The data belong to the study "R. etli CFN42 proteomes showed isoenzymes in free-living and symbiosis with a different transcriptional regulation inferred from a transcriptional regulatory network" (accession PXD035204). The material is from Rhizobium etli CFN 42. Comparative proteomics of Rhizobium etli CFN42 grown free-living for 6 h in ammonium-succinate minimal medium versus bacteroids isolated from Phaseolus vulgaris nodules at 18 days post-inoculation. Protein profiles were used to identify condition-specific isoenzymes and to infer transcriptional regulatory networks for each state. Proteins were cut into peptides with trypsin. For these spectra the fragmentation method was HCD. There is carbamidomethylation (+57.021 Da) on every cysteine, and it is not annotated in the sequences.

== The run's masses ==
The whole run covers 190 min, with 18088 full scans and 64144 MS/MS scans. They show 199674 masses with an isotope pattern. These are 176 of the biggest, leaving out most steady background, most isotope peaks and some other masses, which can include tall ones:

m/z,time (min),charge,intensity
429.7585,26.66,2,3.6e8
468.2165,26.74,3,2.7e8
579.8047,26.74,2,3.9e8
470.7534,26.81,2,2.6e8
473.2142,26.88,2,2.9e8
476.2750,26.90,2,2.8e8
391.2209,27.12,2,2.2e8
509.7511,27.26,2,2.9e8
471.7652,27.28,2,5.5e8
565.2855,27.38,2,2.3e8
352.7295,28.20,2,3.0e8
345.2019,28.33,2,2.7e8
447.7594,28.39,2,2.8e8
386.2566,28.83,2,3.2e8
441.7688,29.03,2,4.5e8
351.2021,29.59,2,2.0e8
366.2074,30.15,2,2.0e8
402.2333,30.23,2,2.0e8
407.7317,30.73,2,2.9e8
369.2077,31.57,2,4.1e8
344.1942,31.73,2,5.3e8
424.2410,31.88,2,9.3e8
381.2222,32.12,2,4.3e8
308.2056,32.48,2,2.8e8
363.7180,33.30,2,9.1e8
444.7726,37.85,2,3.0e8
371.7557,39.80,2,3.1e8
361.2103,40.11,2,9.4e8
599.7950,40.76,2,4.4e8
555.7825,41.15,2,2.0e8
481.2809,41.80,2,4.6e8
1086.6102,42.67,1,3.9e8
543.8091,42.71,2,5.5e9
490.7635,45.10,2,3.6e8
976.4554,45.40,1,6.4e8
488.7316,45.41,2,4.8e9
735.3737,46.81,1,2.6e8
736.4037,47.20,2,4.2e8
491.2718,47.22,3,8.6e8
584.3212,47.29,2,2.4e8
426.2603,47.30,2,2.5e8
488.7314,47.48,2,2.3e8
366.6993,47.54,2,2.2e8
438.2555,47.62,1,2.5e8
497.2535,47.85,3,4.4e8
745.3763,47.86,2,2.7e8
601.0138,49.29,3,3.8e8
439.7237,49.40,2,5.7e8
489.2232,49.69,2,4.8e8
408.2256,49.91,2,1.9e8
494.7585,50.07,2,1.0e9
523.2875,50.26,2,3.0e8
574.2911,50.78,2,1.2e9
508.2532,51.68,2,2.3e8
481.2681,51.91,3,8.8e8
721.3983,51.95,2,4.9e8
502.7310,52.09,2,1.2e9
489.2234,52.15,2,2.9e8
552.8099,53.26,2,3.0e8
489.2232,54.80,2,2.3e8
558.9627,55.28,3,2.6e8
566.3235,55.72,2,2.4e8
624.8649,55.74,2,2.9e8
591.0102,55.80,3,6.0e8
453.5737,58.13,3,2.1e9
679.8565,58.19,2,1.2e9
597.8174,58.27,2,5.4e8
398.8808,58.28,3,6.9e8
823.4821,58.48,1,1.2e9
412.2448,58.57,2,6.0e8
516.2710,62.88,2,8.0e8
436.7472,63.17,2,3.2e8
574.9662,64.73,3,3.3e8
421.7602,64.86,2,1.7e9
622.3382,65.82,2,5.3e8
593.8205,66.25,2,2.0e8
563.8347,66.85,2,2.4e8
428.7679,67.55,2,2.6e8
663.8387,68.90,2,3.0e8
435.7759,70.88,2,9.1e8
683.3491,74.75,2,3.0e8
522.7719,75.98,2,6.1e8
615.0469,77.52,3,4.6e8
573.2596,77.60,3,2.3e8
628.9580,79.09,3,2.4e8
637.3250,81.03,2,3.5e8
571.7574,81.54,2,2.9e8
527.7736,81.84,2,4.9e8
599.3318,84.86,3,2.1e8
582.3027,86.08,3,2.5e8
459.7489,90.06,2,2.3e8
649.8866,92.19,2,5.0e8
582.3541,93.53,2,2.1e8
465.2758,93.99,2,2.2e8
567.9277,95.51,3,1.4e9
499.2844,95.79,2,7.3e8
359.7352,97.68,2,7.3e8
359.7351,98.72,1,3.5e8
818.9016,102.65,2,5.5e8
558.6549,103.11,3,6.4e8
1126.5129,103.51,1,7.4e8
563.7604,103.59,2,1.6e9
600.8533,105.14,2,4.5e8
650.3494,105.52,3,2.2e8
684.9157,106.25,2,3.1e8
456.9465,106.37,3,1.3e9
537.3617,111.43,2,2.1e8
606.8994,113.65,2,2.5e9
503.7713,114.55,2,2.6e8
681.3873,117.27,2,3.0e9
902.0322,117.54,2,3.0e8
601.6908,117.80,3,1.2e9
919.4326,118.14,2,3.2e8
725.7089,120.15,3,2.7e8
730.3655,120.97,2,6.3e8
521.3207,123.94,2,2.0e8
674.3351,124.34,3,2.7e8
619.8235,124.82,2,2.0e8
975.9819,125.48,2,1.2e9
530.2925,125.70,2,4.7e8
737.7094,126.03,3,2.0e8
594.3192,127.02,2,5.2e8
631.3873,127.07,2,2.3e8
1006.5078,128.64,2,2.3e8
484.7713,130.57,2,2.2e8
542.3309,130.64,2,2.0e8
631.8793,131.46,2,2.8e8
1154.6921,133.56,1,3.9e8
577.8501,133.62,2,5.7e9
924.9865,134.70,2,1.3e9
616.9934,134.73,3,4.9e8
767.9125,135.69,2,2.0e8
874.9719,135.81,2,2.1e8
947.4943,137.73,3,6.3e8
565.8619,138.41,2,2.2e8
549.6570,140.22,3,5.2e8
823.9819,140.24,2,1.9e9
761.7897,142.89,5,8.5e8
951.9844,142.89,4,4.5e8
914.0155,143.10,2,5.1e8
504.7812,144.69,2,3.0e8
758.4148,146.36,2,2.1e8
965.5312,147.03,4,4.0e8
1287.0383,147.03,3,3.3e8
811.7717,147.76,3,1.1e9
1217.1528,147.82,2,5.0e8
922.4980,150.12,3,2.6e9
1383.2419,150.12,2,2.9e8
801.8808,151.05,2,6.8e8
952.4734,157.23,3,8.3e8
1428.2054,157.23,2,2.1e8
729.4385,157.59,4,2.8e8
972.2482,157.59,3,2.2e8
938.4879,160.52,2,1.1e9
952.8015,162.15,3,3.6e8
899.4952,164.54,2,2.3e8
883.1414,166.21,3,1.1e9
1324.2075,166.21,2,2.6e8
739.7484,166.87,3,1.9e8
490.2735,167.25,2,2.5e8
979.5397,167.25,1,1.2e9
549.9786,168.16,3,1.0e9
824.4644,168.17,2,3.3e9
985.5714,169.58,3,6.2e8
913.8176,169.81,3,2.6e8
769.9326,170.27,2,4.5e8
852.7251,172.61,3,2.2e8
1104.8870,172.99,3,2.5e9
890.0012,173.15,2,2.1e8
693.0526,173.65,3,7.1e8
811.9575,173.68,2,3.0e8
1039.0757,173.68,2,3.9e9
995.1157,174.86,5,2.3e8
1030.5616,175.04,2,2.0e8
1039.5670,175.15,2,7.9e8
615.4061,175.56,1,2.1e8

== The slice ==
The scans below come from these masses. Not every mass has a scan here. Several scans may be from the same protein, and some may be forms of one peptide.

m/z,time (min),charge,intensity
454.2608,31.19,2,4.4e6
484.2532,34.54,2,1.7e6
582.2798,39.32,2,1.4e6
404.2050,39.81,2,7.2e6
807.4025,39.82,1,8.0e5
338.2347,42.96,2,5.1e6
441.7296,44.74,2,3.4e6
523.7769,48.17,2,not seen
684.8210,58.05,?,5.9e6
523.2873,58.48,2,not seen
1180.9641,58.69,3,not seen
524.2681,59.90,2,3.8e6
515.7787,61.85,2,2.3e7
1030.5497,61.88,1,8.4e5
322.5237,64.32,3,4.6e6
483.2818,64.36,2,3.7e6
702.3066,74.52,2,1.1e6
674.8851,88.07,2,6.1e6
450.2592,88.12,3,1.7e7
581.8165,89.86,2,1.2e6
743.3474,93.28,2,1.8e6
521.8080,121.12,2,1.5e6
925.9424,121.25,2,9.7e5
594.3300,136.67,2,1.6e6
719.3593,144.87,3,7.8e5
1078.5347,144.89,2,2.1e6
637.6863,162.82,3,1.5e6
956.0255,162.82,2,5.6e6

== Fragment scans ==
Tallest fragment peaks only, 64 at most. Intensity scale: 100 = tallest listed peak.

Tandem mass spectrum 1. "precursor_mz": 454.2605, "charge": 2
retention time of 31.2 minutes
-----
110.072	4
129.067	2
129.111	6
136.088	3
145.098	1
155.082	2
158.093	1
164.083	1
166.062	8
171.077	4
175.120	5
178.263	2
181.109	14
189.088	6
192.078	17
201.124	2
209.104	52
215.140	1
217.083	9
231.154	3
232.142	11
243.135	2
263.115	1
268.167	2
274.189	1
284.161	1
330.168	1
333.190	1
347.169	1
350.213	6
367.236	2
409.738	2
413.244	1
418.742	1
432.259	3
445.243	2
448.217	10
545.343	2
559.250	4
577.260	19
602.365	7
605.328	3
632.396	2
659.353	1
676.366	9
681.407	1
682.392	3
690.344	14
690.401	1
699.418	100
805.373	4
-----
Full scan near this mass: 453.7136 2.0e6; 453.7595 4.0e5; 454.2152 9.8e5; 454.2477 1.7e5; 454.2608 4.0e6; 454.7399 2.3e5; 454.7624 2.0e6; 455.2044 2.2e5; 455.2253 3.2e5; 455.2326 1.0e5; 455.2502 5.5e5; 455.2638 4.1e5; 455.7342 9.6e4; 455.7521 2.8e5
Ions assigned: 699.418 [y7], 209.104 [b2], 181.109 [a2], 602.365 [y6], 350.213 [y7²⁺], 175.120 [y1], 110.072 [imm(H)], 682.392 [y7-NH3], 432.259 [y4], 409.738 [y8-H2O²⁺], 268.167 [internal PGI], 545.343 [y5], 155.082 [internal PG], 367.236 [internal PGIV], 418.742 [y8²⁺], 333.190 [y3], 681.407 [y7-H2O], 158.093 [y1-NH3]
Peptide call: AHPGIVSAR
P(correct): 0.99
Competing matches: nothing close
Another precursor seems to contribute: TDIETDGR, charge 2, m/z 453.71; its peaks: 217.083 [b2], 232.142 [y2], 330.168 [b3], 347.169 [y3], 448.217 [y4], 577.260 [y5], 690.344 [y6], 805.373 [y7]

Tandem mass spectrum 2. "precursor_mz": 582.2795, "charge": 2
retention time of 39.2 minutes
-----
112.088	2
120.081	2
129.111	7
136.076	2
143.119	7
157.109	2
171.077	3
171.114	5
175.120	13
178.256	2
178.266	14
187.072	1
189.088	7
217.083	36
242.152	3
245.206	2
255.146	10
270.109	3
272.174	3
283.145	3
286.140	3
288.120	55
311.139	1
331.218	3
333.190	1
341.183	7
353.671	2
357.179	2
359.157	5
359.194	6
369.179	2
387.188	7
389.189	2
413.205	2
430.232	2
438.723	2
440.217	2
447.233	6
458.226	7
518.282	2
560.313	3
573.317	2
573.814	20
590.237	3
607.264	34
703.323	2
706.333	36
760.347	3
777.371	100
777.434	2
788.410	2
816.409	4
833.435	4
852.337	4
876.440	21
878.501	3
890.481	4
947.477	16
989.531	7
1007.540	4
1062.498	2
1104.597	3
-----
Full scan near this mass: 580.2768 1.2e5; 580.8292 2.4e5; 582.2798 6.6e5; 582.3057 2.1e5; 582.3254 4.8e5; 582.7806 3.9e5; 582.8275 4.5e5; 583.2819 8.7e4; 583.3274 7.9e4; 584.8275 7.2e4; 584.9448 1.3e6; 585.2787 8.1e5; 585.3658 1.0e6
Ions assigned: 777.371 [y7], 288.120 [b3], 706.333 [y6], 217.083 [b2], 607.264 [y5], 876.440 [y8], 947.477 [y9], 175.120 [y1], 458.226 [b5], 387.188 [b4], 143.119 [internal AV-CO], 189.088 [a2], 359.194 [a4], 447.233 [y4], 171.114 [internal AV], 286.140 [internal DAV], 760.347 [y7-NH3], 242.152 [internal AVA], 590.237 [y5-NH3], 270.109 [b3-H2O], 440.217 [b5-H2O], 369.179 [b4-H2O], 389.189 [y7²⁺], 430.232 [a5], 357.179 [internal DAVA], 157.109 [y1-H2O], 1062.498 [y10], 353.671 [y6²⁺], 438.723 [y8²⁺], 112.088 [imm(R-NH3)], 187.072 [internal DA], 333.190 [y3]
Peptide call: TDAVAVCNTGR
P(correct): 0.99
Competing matches: nothing close

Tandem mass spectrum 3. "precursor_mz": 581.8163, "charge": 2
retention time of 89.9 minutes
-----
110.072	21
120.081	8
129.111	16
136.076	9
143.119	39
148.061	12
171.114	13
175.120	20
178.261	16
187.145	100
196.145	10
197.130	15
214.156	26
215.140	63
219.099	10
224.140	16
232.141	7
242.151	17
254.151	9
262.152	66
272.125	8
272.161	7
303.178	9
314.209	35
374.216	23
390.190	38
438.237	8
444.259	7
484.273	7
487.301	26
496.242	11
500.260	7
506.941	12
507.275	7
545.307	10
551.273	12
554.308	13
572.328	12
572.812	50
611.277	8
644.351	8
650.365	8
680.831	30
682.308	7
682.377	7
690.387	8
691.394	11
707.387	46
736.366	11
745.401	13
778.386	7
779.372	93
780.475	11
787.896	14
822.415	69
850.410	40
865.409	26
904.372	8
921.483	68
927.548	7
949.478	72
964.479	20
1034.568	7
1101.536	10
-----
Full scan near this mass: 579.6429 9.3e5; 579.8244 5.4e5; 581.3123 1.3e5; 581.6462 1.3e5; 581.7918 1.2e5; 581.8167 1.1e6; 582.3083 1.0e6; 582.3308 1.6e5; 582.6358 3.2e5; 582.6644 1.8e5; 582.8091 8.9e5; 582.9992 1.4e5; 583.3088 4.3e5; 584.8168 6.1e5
Ions assigned: 822.415 [y8], 921.483 [y9], 572.812 [prec-H2O²⁺], 707.387 [y7], 487.301 [y5], 214.156 [a2], 374.216 [y4], 175.120 [y1], 242.151 [b2], 224.140 [b2-H2O], 496.242 [b5-NH3], 303.178 [y3], 136.076 [imm(Y)], 650.365 [y6], 438.237 [b4-H2O], 272.125 [internal VDG], 232.141 [y2], 1034.568 [y10]
Peptide call: QLVDGYIAAGR
P(correct): 0.99
Competing matches: nothing close
Another precursor seems to contribute: GITISTAHVEYETPAR, charge 3, m/z 582.30; its peaks: 171.114 [b2], 272.161 [b3], 444.259 [y4], 736.366 [y6], 865.409 [y7], 964.479 [y8], 1101.536 [y9]

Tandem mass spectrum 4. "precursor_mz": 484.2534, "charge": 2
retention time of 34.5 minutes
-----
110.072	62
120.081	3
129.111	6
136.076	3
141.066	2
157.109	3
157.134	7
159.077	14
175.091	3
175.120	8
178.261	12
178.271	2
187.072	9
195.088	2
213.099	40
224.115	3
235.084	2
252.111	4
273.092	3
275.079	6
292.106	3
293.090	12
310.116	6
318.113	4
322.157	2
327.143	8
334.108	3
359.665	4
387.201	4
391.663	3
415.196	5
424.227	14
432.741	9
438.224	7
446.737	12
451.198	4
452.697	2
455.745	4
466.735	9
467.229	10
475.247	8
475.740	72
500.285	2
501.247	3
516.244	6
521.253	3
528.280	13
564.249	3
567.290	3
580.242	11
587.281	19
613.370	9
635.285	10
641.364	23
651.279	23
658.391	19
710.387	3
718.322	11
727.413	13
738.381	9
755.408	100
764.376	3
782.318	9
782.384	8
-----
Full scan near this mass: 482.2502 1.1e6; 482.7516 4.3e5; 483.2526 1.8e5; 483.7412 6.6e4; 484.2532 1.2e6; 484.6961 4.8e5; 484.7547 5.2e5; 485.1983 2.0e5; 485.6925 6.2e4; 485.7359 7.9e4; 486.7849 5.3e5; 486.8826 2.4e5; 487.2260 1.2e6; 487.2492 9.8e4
Ions assigned: 755.408 [b6], 475.740 [prec-NH3²⁺], 110.072 [imm(H)], 213.099 [y2], 641.364 [b5], 727.413 [a6], 528.280 [b4], 446.737 [b7²⁺], 613.370 [a5], 738.381 [b6-NH3], 327.143 [y3], 475.247 [prec-H2O²⁺], 438.224 [b7-NH3²⁺], 310.116 [y3-NH3], 415.196 [b3], 252.111 [internal NH], 387.201 [a3], 224.115 [internal NH-CO], 195.088 [y2-H2O], 500.285 [a4]
Peptide call: REELLNHG
P(correct): 0.99
Competing matches: nothing close
Another precursor seems to contribute: DAMAEEM(ox)R, charge 2, m/z 484.70; its peaks: 175.120 [y1], 187.072 [b2], 318.113 [b3], 322.157 [y2], 451.198 [y3], 580.242 [y4], 651.279 [y5], 782.318 [y6]

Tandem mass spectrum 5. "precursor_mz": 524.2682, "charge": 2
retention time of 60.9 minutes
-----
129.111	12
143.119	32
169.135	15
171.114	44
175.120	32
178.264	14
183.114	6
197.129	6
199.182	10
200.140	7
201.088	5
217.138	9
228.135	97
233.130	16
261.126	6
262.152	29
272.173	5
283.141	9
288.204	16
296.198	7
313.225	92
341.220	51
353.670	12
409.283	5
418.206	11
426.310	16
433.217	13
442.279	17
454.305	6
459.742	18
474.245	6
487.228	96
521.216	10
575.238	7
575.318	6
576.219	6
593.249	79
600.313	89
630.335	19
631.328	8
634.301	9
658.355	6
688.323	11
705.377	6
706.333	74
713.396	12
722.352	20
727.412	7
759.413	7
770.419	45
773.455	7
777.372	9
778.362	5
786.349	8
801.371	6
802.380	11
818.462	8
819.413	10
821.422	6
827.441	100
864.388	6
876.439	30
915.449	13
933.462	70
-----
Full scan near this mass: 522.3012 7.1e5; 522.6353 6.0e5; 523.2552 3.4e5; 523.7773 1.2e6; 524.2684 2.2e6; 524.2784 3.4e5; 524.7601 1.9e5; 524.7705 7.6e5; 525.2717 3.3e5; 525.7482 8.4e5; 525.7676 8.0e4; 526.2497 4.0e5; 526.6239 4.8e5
Ions assigned: 175.120 [y1], 722.352 [y6], 459.742 [y8²⁺], 288.204 [y2], 658.355 [y6-CH4SO], 821.422 [y7], 575.318 [y5]
Peptide call: GAPVM(ox)ATDLR with an M+1 precursor
P(correct): 0.80
Competing matches: nothing close

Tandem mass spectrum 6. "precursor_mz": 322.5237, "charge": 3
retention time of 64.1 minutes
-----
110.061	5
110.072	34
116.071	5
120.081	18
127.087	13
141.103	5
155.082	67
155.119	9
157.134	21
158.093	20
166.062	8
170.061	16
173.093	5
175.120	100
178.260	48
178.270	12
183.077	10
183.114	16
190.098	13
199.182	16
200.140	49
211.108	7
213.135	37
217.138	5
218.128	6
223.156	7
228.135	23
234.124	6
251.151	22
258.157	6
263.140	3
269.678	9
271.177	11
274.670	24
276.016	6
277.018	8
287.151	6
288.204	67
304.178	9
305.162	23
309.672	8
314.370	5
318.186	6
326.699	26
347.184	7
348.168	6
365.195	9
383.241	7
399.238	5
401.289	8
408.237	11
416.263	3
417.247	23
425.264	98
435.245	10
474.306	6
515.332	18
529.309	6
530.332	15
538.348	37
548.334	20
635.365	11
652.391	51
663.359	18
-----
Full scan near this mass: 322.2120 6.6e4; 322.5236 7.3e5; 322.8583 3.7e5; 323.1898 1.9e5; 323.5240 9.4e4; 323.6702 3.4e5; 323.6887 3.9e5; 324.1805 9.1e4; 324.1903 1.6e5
Ions assigned: 175.120 [y1], 425.264 [y3], 288.204 [y2], 652.391 [y5], 200.140 [internal LN-CO], 213.135 [y3²⁺], 538.348 [y4], 110.072 [imm(H)], 326.699 [y5²⁺], 228.135 [internal LN], 251.151 [internal IH], 158.093 [y1-NH3], 271.177 [y2-NH3], 635.365 [y5-NH3], 408.237 [y3-NH3], 183.077 [b2-H2O], 365.195 [internal NIH], 269.678 [y4²⁺], 223.156 [internal IH-CO], 383.241 [y6²⁺], 318.186 [y5-NH3²⁺], 173.093 [a2]
Peptide call: EALNIHLR
P(correct): 0.99
Competing matches: nothing close

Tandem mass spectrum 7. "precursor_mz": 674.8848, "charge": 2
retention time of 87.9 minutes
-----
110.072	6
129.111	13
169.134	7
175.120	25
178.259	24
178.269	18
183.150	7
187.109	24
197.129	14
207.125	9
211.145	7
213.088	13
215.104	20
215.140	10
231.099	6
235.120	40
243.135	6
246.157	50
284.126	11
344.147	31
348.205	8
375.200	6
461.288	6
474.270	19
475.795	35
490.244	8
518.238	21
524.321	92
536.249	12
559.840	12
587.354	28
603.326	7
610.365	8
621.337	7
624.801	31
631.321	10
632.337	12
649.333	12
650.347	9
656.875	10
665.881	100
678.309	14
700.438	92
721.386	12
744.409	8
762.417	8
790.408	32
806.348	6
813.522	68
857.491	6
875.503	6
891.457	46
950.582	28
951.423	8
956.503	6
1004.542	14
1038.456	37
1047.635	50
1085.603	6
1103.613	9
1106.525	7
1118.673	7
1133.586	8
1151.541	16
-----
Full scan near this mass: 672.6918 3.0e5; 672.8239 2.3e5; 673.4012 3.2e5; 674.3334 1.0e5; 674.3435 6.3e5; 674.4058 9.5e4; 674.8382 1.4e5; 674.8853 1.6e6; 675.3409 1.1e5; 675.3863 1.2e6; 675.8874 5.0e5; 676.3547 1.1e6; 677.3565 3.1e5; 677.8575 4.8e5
Ions assigned: 665.881 [prec-H2O²⁺], 524.321 [y9²⁺], 700.438 [y6], 813.522 [y7], 1047.635 [y9], 246.157 [y2], 235.120 [internal PH], 475.795 [y8²⁺], 587.354 [y5], 950.582 [y8], 175.120 [y1], 518.238 [b5-H2O], 474.270 [y4], 213.088 [b2-H2O], 649.333 [b6], 559.840 [y10²⁺], 536.249 [b5], 284.126 [b3-H2O], 631.321 [b6-H2O], 207.125 [internal PH-CO], 1103.613 [b10], 744.409 [b7-H2O], 762.417 [b7], 348.205 [internal PHI], 610.365 [y11²⁺], 1118.673 [y10], 621.337 [a6], 375.200 [y3], 110.072 [imm(H)], 857.491 [b8-H2O], 1085.603 [b10-H2O], 875.503 [b8], 231.099 [b2], 461.288 [internal PHIL]
Peptide call: ETAPHILIVEAR
P(correct): 0.99
Competing matches: nothing close
Another precursor seems to contribute: VPLSCLTSAEDR, charge 2, m/z 674.33; its peaks: 197.129 [b2], 678.309 [y6], 951.423 [y8], 1038.456 [y9], 1151.541 [y10]

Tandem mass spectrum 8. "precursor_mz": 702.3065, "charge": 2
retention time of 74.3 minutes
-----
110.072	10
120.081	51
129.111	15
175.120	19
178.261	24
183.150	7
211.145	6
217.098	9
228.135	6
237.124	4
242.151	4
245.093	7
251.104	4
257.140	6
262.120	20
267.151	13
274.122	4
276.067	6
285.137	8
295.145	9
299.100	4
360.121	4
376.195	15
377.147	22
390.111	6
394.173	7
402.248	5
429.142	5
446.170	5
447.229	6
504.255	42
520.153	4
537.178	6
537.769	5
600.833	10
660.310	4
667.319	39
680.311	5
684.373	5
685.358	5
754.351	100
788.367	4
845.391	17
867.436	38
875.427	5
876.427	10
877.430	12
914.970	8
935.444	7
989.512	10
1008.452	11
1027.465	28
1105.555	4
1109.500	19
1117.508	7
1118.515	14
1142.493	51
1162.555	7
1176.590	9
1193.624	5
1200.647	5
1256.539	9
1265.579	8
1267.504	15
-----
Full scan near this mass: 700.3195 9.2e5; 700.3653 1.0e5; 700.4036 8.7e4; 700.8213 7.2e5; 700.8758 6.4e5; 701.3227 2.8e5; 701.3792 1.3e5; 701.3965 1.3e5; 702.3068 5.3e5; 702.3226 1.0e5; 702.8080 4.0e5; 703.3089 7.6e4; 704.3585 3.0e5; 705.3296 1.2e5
Ions assigned: 754.351 [y8], 120.081 [imm(F)], 1142.493 [y11], 504.255 [y6], 667.319 [y7], 867.436 [y9], 1027.465 [y10], 377.147 [b3], 262.120 [b2], 175.120 [y1], 376.195 [y4], 1256.539 [y12], 245.093 [b2-NH3], 390.111 [internal NDC], 447.229 [y5], 537.178 [b4], 276.067 [internal DC], 520.153 [b4-NH3], 360.121 [b3-NH3], 274.122 [internal CL], 251.104 [internal SY]
Peptide call: FNDCLSYGAGGSR
P(correct): 0.99
Competing matches: nothing close
Another precursor seems to contribute: FFTYGQNAQGDR, charge 2, m/z 702.32; its peaks: 295.145 [b2], 660.310 [y6], 788.367 [y7], 845.391 [y8], 1008.452 [y9], 1109.500 [y10]

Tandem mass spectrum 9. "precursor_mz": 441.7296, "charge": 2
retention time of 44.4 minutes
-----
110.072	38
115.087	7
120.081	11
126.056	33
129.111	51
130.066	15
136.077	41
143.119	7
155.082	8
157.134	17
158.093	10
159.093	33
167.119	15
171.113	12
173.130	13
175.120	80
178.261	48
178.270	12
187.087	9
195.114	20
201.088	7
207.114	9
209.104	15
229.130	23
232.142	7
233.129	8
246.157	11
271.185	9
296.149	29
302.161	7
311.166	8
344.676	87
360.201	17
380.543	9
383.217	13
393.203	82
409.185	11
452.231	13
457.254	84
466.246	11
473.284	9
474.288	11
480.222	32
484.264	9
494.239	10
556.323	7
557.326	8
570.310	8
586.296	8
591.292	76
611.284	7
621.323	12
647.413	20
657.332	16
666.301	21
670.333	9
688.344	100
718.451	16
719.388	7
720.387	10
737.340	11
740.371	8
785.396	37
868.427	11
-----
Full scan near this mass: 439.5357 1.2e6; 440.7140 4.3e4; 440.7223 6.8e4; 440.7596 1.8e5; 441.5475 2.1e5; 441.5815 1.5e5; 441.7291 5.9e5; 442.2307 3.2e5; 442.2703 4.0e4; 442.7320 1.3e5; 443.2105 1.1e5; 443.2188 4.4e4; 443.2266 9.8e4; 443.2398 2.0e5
Ions assigned: 175.120 [y1], 136.077 [imm(Y)], 171.113 [b2], 466.246 [y4], 158.093 [y1-NH3], 719.388 [y7-CH4SO], 232.142 [y2], 143.119 [a2]
Peptide call: VAVM(ox)YAGR
P(correct): 0.40
Competing matches: nothing close
Another precursor seems to contribute: HAEAAWAEPGQR, charge 3, m/z 441.55; its peaks: 209.104 [b2], 360.201 [y3], 409.185 [b4], 457.254 [y4], 480.222 [b5], 586.296 [y5], 657.332 [y6], 666.301 [b6], 737.340 [b7]

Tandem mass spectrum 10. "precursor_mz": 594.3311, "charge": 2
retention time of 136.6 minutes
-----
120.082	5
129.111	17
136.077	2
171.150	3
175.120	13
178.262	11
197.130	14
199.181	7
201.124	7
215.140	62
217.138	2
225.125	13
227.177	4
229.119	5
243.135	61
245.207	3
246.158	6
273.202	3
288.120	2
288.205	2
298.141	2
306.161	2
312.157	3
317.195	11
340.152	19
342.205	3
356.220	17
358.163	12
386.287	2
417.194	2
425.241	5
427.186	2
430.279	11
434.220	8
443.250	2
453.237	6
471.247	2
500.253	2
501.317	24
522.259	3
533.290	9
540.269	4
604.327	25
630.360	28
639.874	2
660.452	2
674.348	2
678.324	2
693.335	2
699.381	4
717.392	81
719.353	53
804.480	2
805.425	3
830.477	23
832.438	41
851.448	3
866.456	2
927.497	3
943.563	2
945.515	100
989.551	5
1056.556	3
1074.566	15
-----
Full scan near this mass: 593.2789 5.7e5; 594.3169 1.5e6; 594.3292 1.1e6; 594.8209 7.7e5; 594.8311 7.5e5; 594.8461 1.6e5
Ions assigned: 945.515 [y8], 215.140 [a2], 243.135 [b2], 719.353 [y6], 832.438 [y7], 604.327 [y5], 356.220 [b3], 1074.566 [y9], 175.120 [y1], 225.125 [b2-H2O], 533.290 [y4], 434.220 [y3], 201.124 [internal LD-CO], 199.181 [internal LL-CO], 229.119 [internal LD], 227.177 [internal LL], 342.205 [internal LLD], 1056.556 [y9-H2O], 306.161 [y2], 417.194 [y3-NH3]
Peptide call: IELLDAVQMR
P(correct): 0.99
Competing matches: nothing close
Another precursor seems to contribute: ELDLSEALAAR, charge 2, m/z 594.32; its peaks: 246.158 [y2], 317.195 [y3], 358.163 [b3], 430.279 [y4], 471.247 [b4], 501.317 [y5], 630.360 [y6], 717.392 [y7], 830.477 [y8]

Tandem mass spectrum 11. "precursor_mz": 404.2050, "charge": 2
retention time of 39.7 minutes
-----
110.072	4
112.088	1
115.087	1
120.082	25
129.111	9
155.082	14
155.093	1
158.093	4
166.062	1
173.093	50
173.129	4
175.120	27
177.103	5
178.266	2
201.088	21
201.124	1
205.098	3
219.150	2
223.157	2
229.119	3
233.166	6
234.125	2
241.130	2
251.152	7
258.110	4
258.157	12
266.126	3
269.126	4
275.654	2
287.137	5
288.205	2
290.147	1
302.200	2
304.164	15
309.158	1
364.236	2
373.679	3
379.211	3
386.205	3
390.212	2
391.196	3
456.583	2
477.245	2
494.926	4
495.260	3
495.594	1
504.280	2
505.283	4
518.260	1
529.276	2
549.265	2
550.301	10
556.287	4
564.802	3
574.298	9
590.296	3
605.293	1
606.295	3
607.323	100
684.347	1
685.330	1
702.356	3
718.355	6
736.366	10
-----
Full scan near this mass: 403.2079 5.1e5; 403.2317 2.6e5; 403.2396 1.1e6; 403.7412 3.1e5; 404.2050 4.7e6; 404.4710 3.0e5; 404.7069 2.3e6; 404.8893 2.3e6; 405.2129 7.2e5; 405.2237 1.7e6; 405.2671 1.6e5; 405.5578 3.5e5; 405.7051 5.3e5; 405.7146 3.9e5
Ions assigned: 607.323 [y5], 173.093 [a2], 175.120 [y1], 120.082 [imm(F)], 201.088 [b2], 304.164 [y2], 736.366 [y6], 550.301 [y4], 718.355 [y6-H2O], 287.137 [y2-NH3], 177.103 [internal GF-CO], 258.110 [b3], 158.093 [y1-NH3], 386.205 [y3-NH3], 205.098 [internal GF], 590.296 [y5-NH3], 229.119 [internal VE], 275.654 [y4²⁺], 112.088 [imm(R-NH3)], 201.124 [internal VE-CO]
Peptide call: AEGFVER
P(correct): 0.98
Competing matches: nothing close
Another precursor seems to contribute: FLLHQPSGGTR, charge 3, m/z 404.89; its peaks: 390.212 [y4], 477.245 [y5], 574.298 [y6], 702.356 [y7]

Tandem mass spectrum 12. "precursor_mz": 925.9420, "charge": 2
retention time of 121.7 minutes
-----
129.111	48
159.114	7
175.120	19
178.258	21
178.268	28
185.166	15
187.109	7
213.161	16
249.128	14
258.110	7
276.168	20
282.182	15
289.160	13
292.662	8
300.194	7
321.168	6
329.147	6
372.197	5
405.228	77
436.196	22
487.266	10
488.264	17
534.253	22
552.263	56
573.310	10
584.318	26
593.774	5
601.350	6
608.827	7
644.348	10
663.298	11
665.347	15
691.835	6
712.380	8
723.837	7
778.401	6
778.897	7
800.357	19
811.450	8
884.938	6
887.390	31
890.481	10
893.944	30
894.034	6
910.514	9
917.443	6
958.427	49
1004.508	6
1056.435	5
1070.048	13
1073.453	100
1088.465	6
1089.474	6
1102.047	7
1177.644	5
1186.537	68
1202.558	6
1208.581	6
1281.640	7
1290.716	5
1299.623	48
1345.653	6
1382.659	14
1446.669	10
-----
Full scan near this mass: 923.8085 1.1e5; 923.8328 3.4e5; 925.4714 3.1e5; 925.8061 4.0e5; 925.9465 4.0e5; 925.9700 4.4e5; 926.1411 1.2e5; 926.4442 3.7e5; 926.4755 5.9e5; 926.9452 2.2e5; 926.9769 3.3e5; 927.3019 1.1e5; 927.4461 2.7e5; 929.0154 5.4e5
Ions assigned: no assignments
Peptide call: not identified

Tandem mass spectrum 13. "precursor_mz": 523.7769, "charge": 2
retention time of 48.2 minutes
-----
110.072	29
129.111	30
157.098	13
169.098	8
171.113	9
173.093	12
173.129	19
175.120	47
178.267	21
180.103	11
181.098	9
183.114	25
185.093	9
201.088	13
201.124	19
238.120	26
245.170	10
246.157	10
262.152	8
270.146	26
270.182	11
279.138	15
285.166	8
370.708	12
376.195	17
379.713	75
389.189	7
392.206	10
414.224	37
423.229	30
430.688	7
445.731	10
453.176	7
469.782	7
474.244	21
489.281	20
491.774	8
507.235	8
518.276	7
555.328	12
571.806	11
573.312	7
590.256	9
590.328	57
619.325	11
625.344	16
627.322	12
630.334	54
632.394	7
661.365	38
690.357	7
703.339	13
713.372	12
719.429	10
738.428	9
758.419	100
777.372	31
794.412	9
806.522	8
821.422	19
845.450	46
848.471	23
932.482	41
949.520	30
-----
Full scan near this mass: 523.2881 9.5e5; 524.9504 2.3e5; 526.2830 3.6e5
Ions assigned: 630.334 [y6], 175.120 [y1], 777.372 [y7], 474.244 [b5], 157.098 [b2], 713.372 [y7-CH4SO], 270.182 [b3], 445.731 [y8²⁺], 491.774 [prec-CH4SO²⁺], 573.312 [b6], 389.189 [y7²⁺]
Peptide call: GVIM(ox)GVANNR
P(correct): 0.99
Competing matches: nothing close
Another precursor seems to contribute: LSSPATLNSR, charge 2, m/z 523.29; its peaks: 201.124 [b2], 262.152 [y2], 376.195 [y3], 489.281 [y4], 590.328 [y5], 661.365 [y6], 758.419 [y7], 845.450 [y8], 932.482 [y9]

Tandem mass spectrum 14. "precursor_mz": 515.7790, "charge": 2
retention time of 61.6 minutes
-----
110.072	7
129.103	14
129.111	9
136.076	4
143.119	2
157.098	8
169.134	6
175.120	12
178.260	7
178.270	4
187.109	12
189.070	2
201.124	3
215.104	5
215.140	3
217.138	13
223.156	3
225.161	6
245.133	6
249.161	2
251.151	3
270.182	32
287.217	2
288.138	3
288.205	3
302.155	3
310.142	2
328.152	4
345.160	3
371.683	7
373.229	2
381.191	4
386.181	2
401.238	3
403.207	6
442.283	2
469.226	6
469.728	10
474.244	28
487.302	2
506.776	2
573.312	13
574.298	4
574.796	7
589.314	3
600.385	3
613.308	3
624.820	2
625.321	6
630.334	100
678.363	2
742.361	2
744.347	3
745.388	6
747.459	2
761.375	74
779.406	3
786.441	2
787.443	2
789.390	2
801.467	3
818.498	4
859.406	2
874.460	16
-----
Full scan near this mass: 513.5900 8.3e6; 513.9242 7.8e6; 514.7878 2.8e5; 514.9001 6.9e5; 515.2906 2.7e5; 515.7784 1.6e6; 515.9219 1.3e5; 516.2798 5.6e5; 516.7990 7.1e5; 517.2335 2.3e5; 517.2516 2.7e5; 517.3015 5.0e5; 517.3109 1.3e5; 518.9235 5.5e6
Relative to scan 13, this peptide measures about 16.00 Da lighter. Shared peaks include scan 13's b2, b3, y1 and y6. Moved by the same mass, divided by the ion's charge: that scan's y7 to 761.375, y7²⁺ to 381.191.
Ions assigned: 630.334 [y6], 761.375 [y7], 270.182 [b3], 474.244 [y4], 874.460 [y8], 129.103 [a2], 217.138 [internal IM-CO], 573.312 [y5], 175.120 [y1], 157.098 [b2], 403.207 [y3], 245.133 [internal IM], 381.191 [y7²⁺], 613.308 [y6-NH3], 744.347 [y7-NH3], 302.155 [internal IMG], 288.138 [internal MGV], 506.776 [prec-H2O²⁺], 189.070 [internal MG], 386.181 [y3-NH3]
Peptide call: GVIMGVANNR
P(correct): 0.99
Competing matches: nothing close

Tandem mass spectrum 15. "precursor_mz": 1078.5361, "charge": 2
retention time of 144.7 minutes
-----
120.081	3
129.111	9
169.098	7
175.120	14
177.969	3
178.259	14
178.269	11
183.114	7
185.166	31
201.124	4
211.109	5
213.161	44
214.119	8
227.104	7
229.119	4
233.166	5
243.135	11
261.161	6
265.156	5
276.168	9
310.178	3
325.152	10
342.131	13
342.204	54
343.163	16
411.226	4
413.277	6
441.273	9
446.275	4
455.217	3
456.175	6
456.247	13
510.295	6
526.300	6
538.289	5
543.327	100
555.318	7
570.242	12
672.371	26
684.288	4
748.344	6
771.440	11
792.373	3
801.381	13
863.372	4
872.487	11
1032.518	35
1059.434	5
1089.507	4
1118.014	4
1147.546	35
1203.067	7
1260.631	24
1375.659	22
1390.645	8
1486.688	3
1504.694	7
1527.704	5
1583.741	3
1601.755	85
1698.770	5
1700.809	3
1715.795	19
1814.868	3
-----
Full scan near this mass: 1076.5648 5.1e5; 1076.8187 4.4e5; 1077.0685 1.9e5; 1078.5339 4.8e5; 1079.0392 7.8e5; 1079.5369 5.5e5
Ions assigned: 543.327 [y5], 1601.755 [y14], 342.204 [b3], 213.161 [b2], 1032.518 [y9], 1147.546 [y10], 185.166 [a2], 672.371 [y6], 1260.631 [y11], 1375.659 [y12], 1715.795 [y15], 343.163 [internal EVN], 175.120 [y1], 342.131 [internal PED], 456.247 [internal LEVN], 801.381 [y14²⁺], 570.242 [internal PEDLD], 872.487 [y8], 771.440 [y7], 243.135 [internal LE], 325.152 [internal EVN-H2O], 441.273 [b4], 276.168 [y2], 214.119 [internal VN], 227.104 [internal PE], 1504.694 [y13], 555.318 [b5], 183.114 [internal TV-H2O], 456.175 [internal NPED], 413.277 [a4], 526.300 [y5-NH3], 211.109 [internal EV-H2O], 1698.770 [y15-NH3], 538.289 [b5-NH3], 229.119 [internal EV], 201.124 [internal TV], 446.275 [y4], 1583.741 [y14-H2O], 792.373 [y14-H2O²⁺], 1814.868 [y16], 1486.688 [y13-H2O], 455.217 [internal PEDL]
Peptide call: VLEVNPEDLDCTVEPGITR
P(correct): 0.99
Competing matches: nothing close

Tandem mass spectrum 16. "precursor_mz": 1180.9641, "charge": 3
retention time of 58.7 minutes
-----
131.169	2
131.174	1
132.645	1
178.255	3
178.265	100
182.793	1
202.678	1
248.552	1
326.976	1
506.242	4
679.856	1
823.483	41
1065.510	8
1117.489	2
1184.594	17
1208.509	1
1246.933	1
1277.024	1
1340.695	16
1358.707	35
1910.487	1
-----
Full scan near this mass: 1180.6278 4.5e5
Ions assigned: no assignments
Peptide call: unassigned

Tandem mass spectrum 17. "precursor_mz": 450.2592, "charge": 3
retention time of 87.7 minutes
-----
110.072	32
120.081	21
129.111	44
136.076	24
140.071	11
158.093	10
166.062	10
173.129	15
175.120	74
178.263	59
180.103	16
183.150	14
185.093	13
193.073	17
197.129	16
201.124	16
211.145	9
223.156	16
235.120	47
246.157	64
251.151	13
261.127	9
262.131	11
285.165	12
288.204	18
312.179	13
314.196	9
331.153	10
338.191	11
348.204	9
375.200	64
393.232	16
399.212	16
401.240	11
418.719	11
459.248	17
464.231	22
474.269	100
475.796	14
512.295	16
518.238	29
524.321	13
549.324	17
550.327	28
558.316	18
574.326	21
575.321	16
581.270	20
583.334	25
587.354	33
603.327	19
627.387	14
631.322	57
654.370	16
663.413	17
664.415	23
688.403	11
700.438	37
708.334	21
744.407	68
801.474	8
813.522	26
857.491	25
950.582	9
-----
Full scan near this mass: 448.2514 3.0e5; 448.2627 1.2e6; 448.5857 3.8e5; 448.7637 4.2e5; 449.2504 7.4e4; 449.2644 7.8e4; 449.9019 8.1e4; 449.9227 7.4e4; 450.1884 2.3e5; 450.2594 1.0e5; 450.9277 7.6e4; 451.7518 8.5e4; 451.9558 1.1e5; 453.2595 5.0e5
Same neutral mass as scan 7, at another charge and at about the same time. Shared peaks include that scan's y3, y4, y5, y6, y7, y8, y8²⁺ and y9²⁺.
Ions assigned: 474.269 [y4], 175.120 [y1], 744.407 [b7-H2O], 375.200 [y3], 246.157 [y2], 631.322 [b6-H2O], 235.120 [internal PH], 700.438 [y6], 587.354 [y5], 110.072 [imm(H)], 518.238 [b5-H2O], 813.522 [y7], 857.491 [b8-H2O], 223.156 [internal HI-CO], 475.796 [y8²⁺], 251.151 [internal HI], 524.321 [y9²⁺], 158.093 [y1-NH3], 950.582 [y8], 348.204 [internal PHI]
Peptide call: ETAPHILIVEAR
P(correct): 0.99
Competing matches: nothing close

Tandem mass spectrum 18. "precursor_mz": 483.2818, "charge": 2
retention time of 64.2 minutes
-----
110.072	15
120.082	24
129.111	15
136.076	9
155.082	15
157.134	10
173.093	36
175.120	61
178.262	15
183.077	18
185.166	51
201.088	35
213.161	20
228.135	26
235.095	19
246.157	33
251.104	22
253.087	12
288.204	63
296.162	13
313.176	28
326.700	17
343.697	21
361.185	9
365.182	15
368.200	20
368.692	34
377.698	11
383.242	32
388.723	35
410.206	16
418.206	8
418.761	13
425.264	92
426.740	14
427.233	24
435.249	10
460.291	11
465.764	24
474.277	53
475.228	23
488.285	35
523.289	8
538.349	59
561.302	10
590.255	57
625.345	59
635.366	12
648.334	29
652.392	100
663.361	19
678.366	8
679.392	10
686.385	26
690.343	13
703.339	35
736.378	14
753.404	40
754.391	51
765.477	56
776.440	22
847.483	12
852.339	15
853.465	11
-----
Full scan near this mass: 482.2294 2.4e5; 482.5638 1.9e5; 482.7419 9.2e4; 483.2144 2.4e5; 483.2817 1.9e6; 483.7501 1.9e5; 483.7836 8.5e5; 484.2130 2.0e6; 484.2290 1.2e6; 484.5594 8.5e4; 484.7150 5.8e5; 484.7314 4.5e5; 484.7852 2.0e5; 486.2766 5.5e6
Same neutral mass as scan 6, in a different charge state and at about the same time. The peaks in common include scan 6's y1, y2, y3, y4, y5, y5²⁺ and y6²⁺.
Ions assigned: 652.392 [y5], 425.264 [y3], 288.204 [y2], 175.120 [y1], 538.349 [y4], 765.477 [y6], 474.277 [prec-H2O²⁺], 173.093 [a2], 201.088 [b2], 383.242 [y6²⁺], 228.135 [internal LN], 183.077 [b2-H2O], 326.700 [y5²⁺], 410.206 [b4-H2O], 110.072 [imm(H)], 296.162 [b3-H2O], 418.761 [y7²⁺], 635.366 [y5-NH3], 678.366 [b6], 523.289 [b5-H2O]
Peptide call: EALNIHLR
P(correct): 0.99
Competing matches: nothing close

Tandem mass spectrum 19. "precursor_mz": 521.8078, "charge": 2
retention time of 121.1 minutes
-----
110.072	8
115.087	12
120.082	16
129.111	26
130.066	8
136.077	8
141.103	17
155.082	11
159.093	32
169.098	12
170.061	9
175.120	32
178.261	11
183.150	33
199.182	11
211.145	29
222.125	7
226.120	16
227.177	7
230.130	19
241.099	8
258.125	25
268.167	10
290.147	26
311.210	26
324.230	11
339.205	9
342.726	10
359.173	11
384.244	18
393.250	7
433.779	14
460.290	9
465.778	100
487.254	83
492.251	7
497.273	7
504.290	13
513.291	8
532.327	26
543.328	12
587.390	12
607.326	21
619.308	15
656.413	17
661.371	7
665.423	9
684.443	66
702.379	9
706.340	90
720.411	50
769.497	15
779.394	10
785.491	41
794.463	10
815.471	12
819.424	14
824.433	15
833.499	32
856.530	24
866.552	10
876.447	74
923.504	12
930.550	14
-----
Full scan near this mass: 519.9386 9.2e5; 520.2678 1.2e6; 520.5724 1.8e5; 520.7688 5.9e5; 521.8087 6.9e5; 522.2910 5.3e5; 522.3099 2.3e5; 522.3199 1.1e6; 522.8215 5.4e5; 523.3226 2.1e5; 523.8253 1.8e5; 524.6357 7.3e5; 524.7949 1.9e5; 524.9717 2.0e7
Ions assigned: 684.443 [y6], 785.491 [y7], 159.093 [imm(W)], 175.120 [y1], 258.125 [b2], 856.530 [y8], 230.130 [a2], 384.244 [y7-H2O²⁺], 587.390 [y5], 359.173 [b3], 342.726 [y6²⁺], 513.291 [prec-NH3²⁺], 393.250 [y7²⁺]
Peptide call: WATPSLVIR
P(correct): 0.99
Competing matches: nothing close

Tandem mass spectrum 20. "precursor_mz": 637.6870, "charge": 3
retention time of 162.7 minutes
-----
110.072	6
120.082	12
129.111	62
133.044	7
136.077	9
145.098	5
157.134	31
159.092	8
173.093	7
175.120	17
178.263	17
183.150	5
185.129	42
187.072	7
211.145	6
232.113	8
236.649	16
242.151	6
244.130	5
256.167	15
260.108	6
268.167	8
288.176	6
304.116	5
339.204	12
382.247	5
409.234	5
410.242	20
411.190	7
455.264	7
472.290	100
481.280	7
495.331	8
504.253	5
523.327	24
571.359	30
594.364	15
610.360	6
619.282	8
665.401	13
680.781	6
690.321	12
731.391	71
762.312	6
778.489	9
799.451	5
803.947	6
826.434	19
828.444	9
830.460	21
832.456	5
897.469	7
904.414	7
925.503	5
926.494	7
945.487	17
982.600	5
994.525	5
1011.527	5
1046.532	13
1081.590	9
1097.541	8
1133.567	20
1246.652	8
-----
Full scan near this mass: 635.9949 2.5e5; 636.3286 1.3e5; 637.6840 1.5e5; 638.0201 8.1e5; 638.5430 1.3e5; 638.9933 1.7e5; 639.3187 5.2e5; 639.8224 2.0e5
Ions assigned: 472.290 [y4], 731.391 [y6], 185.129 [b2], 157.134 [a2], 571.359 [y5], 523.327 [b6], 830.460 [y7], 410.242 [b5], 1133.567 [y10], 945.487 [y8], 175.120 [y1], 236.649 [y4²⁺], 256.167 [b3], 594.364 [b7], 1046.532 [y9], 665.401 [b8], 339.204 [internal LAPG], 778.489 [b9], 1081.590 [b12], 828.444 [y16²⁺], 495.331 [a6], 1246.652 [y11], 268.167 [internal PGL], 232.113 [internal VC-CO], 133.044 [imm(C(cam))], 455.264 [y4-NH3], 242.151 [internal GLA], 260.108 [internal VC], 211.145 [internal PI], 183.150 [internal PI-CO], 382.247 [a5], 304.116 [internal STD]
Peptide call: ALAPGLAALSTDVCVPISR
P(correct): 0.99
Competing matches: nothing close

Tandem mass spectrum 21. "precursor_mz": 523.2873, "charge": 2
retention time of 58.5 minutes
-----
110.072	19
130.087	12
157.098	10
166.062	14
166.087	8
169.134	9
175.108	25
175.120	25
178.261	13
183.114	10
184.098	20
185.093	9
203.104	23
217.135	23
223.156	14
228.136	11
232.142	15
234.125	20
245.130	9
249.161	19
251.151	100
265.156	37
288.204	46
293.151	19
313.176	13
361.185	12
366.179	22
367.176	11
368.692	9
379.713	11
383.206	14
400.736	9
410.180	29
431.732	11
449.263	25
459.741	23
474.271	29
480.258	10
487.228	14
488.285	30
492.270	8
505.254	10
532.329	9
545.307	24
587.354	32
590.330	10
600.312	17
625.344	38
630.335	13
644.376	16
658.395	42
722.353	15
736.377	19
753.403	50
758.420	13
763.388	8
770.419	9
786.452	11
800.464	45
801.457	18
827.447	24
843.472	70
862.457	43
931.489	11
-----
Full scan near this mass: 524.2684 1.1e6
Ions assigned: 843.472 [y8], 658.395 [y6], 587.354 [y5], 474.271 [y4], 175.120 [y1], 175.108 [a2], 203.104 [b2], 232.142 [y2], 361.185 [y3], 786.452 [y7], 185.093 [b2-H2O]
Peptide call: TTGQALLEGR
P(correct): 0.99
Competing matches: nothing close

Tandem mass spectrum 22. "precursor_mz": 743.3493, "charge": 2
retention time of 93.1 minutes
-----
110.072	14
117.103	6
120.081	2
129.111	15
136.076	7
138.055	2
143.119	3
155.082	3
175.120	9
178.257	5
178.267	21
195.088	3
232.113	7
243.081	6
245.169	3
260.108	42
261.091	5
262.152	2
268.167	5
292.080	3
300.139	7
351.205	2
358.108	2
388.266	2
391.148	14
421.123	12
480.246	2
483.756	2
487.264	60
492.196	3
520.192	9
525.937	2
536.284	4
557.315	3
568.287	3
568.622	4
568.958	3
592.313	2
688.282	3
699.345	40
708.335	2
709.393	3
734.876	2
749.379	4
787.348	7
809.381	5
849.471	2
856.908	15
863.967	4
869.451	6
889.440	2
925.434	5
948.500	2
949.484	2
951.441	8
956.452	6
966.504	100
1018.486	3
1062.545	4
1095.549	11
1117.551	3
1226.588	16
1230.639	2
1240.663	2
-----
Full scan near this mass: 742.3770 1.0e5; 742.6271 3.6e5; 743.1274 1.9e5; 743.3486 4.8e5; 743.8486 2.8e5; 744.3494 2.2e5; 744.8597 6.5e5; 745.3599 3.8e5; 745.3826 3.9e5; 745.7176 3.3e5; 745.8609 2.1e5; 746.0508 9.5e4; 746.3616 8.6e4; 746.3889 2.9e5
Ions assigned: 966.504 [y9], 487.264 [y4], 260.108 [b2], 699.345 [y6], 1226.588 [y11], 391.148 [b3], 421.123 [internal CME], 1095.549 [y10], 175.120 [y1], 520.192 [b4], 787.348 [b7], 232.113 [a2], 243.081 [internal ME-H2O], 869.451 [y8], 261.091 [internal ME], 268.167 [internal PGI], 292.080 [internal CM], 492.196 [a4], 155.082 [internal PG], 483.756 [y9²⁺], 949.484 [y9-NH3], 262.152 [y2], 480.246 [internal PGIPD], 948.500 [y9-H2O]
Peptide call: VCMEPGIPDPQSR
P(correct): 0.99
Competing matches: nothing close

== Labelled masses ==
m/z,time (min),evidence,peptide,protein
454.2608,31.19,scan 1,AHPGIVSAR,Probable urease-associated protein (Q2K516)
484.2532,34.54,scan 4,REELLNHG,oppD
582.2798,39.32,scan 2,TDAVAVCNTGR,Probable urease-associated protein (Q2K516)
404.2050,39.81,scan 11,AEGFVER,dld
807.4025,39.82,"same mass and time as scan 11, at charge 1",AEGFVER,dld
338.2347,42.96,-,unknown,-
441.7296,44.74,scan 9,VAVM(ox)YAGR (only a guess),"oppD, if the peptide is right"
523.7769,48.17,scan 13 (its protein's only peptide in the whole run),GVIM(ox)GVANNR,fabI2 (rests on one peptide)
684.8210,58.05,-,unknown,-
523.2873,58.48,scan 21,TTGQALLEGR,oppD
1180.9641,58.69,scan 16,unknown,-
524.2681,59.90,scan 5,GAPVM(ox)ATDLR with an M+1 precursor (uncertain),"murA, if the peptide is right"
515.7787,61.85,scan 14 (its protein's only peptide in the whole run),GVIMGVANNR,fabI2 (rests on one peptide)
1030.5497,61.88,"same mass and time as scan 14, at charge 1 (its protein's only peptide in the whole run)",GVIMGVANNR,fabI2 (rests on one peptide)
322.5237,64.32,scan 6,EALNIHLR,dld
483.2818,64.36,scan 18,EALNIHLR,dld
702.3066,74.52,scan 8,FNDCLSYGAGGSR,Probable urease-associated protein (Q2K516)
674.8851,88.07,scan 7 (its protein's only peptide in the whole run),ETAPHILIVEAR,ribH1 (rests on one peptide)
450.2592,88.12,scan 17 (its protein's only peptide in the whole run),ETAPHILIVEAR,ribH1 (rests on one peptide)
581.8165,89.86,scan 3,QLVDGYIAAGR,Probable urease-associated protein (Q2K516)
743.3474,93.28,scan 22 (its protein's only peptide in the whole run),VCMEPGIPDPQSR,Probable zinc-dependent alcohol dehydrogenase protein (Q2K0H2) (rests on one peptide)
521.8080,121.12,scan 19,WATPSLVIR,Probable Na+/H+ antiporter protein (Q2K4I2)
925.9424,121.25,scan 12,unknown,-
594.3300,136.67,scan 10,IELLDAVQMR,dld
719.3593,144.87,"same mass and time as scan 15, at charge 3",VLEVNPEDLDCTVEPGITR,dld
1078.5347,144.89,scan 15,VLEVNPEDLDCTVEPGITR,dld
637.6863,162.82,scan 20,ALAPGLAALSTDVCVPISR,dld
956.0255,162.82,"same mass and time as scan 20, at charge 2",ALAPGLAALSTDVCVPISR,dld

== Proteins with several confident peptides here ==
- Scans 1, 2, 3 and 8: 4 peptides of Probable urease-associated protein (RHE_CH03306, Q2K516). These scans cover residues 30-53, 66-74 and 186-196 of its 212 residues.
- Scans 4 and 21: 2 peptides of Oligopeptide ABC transporter, ATP-binding protein (oppD, Q2K5M1). These scans cover residues 68-77 and 326-333 of its 333 residues. Scan 9 may belong here too.
- Scans 6, 10, 11, 15, 18 and 20: 5 peptides of D-lactate dehydrogenase (cytochrome) (dld, Q2K6G3). These scans cover residues 109-135, 260-269, 340-358 and 405-411 of its 468 residues.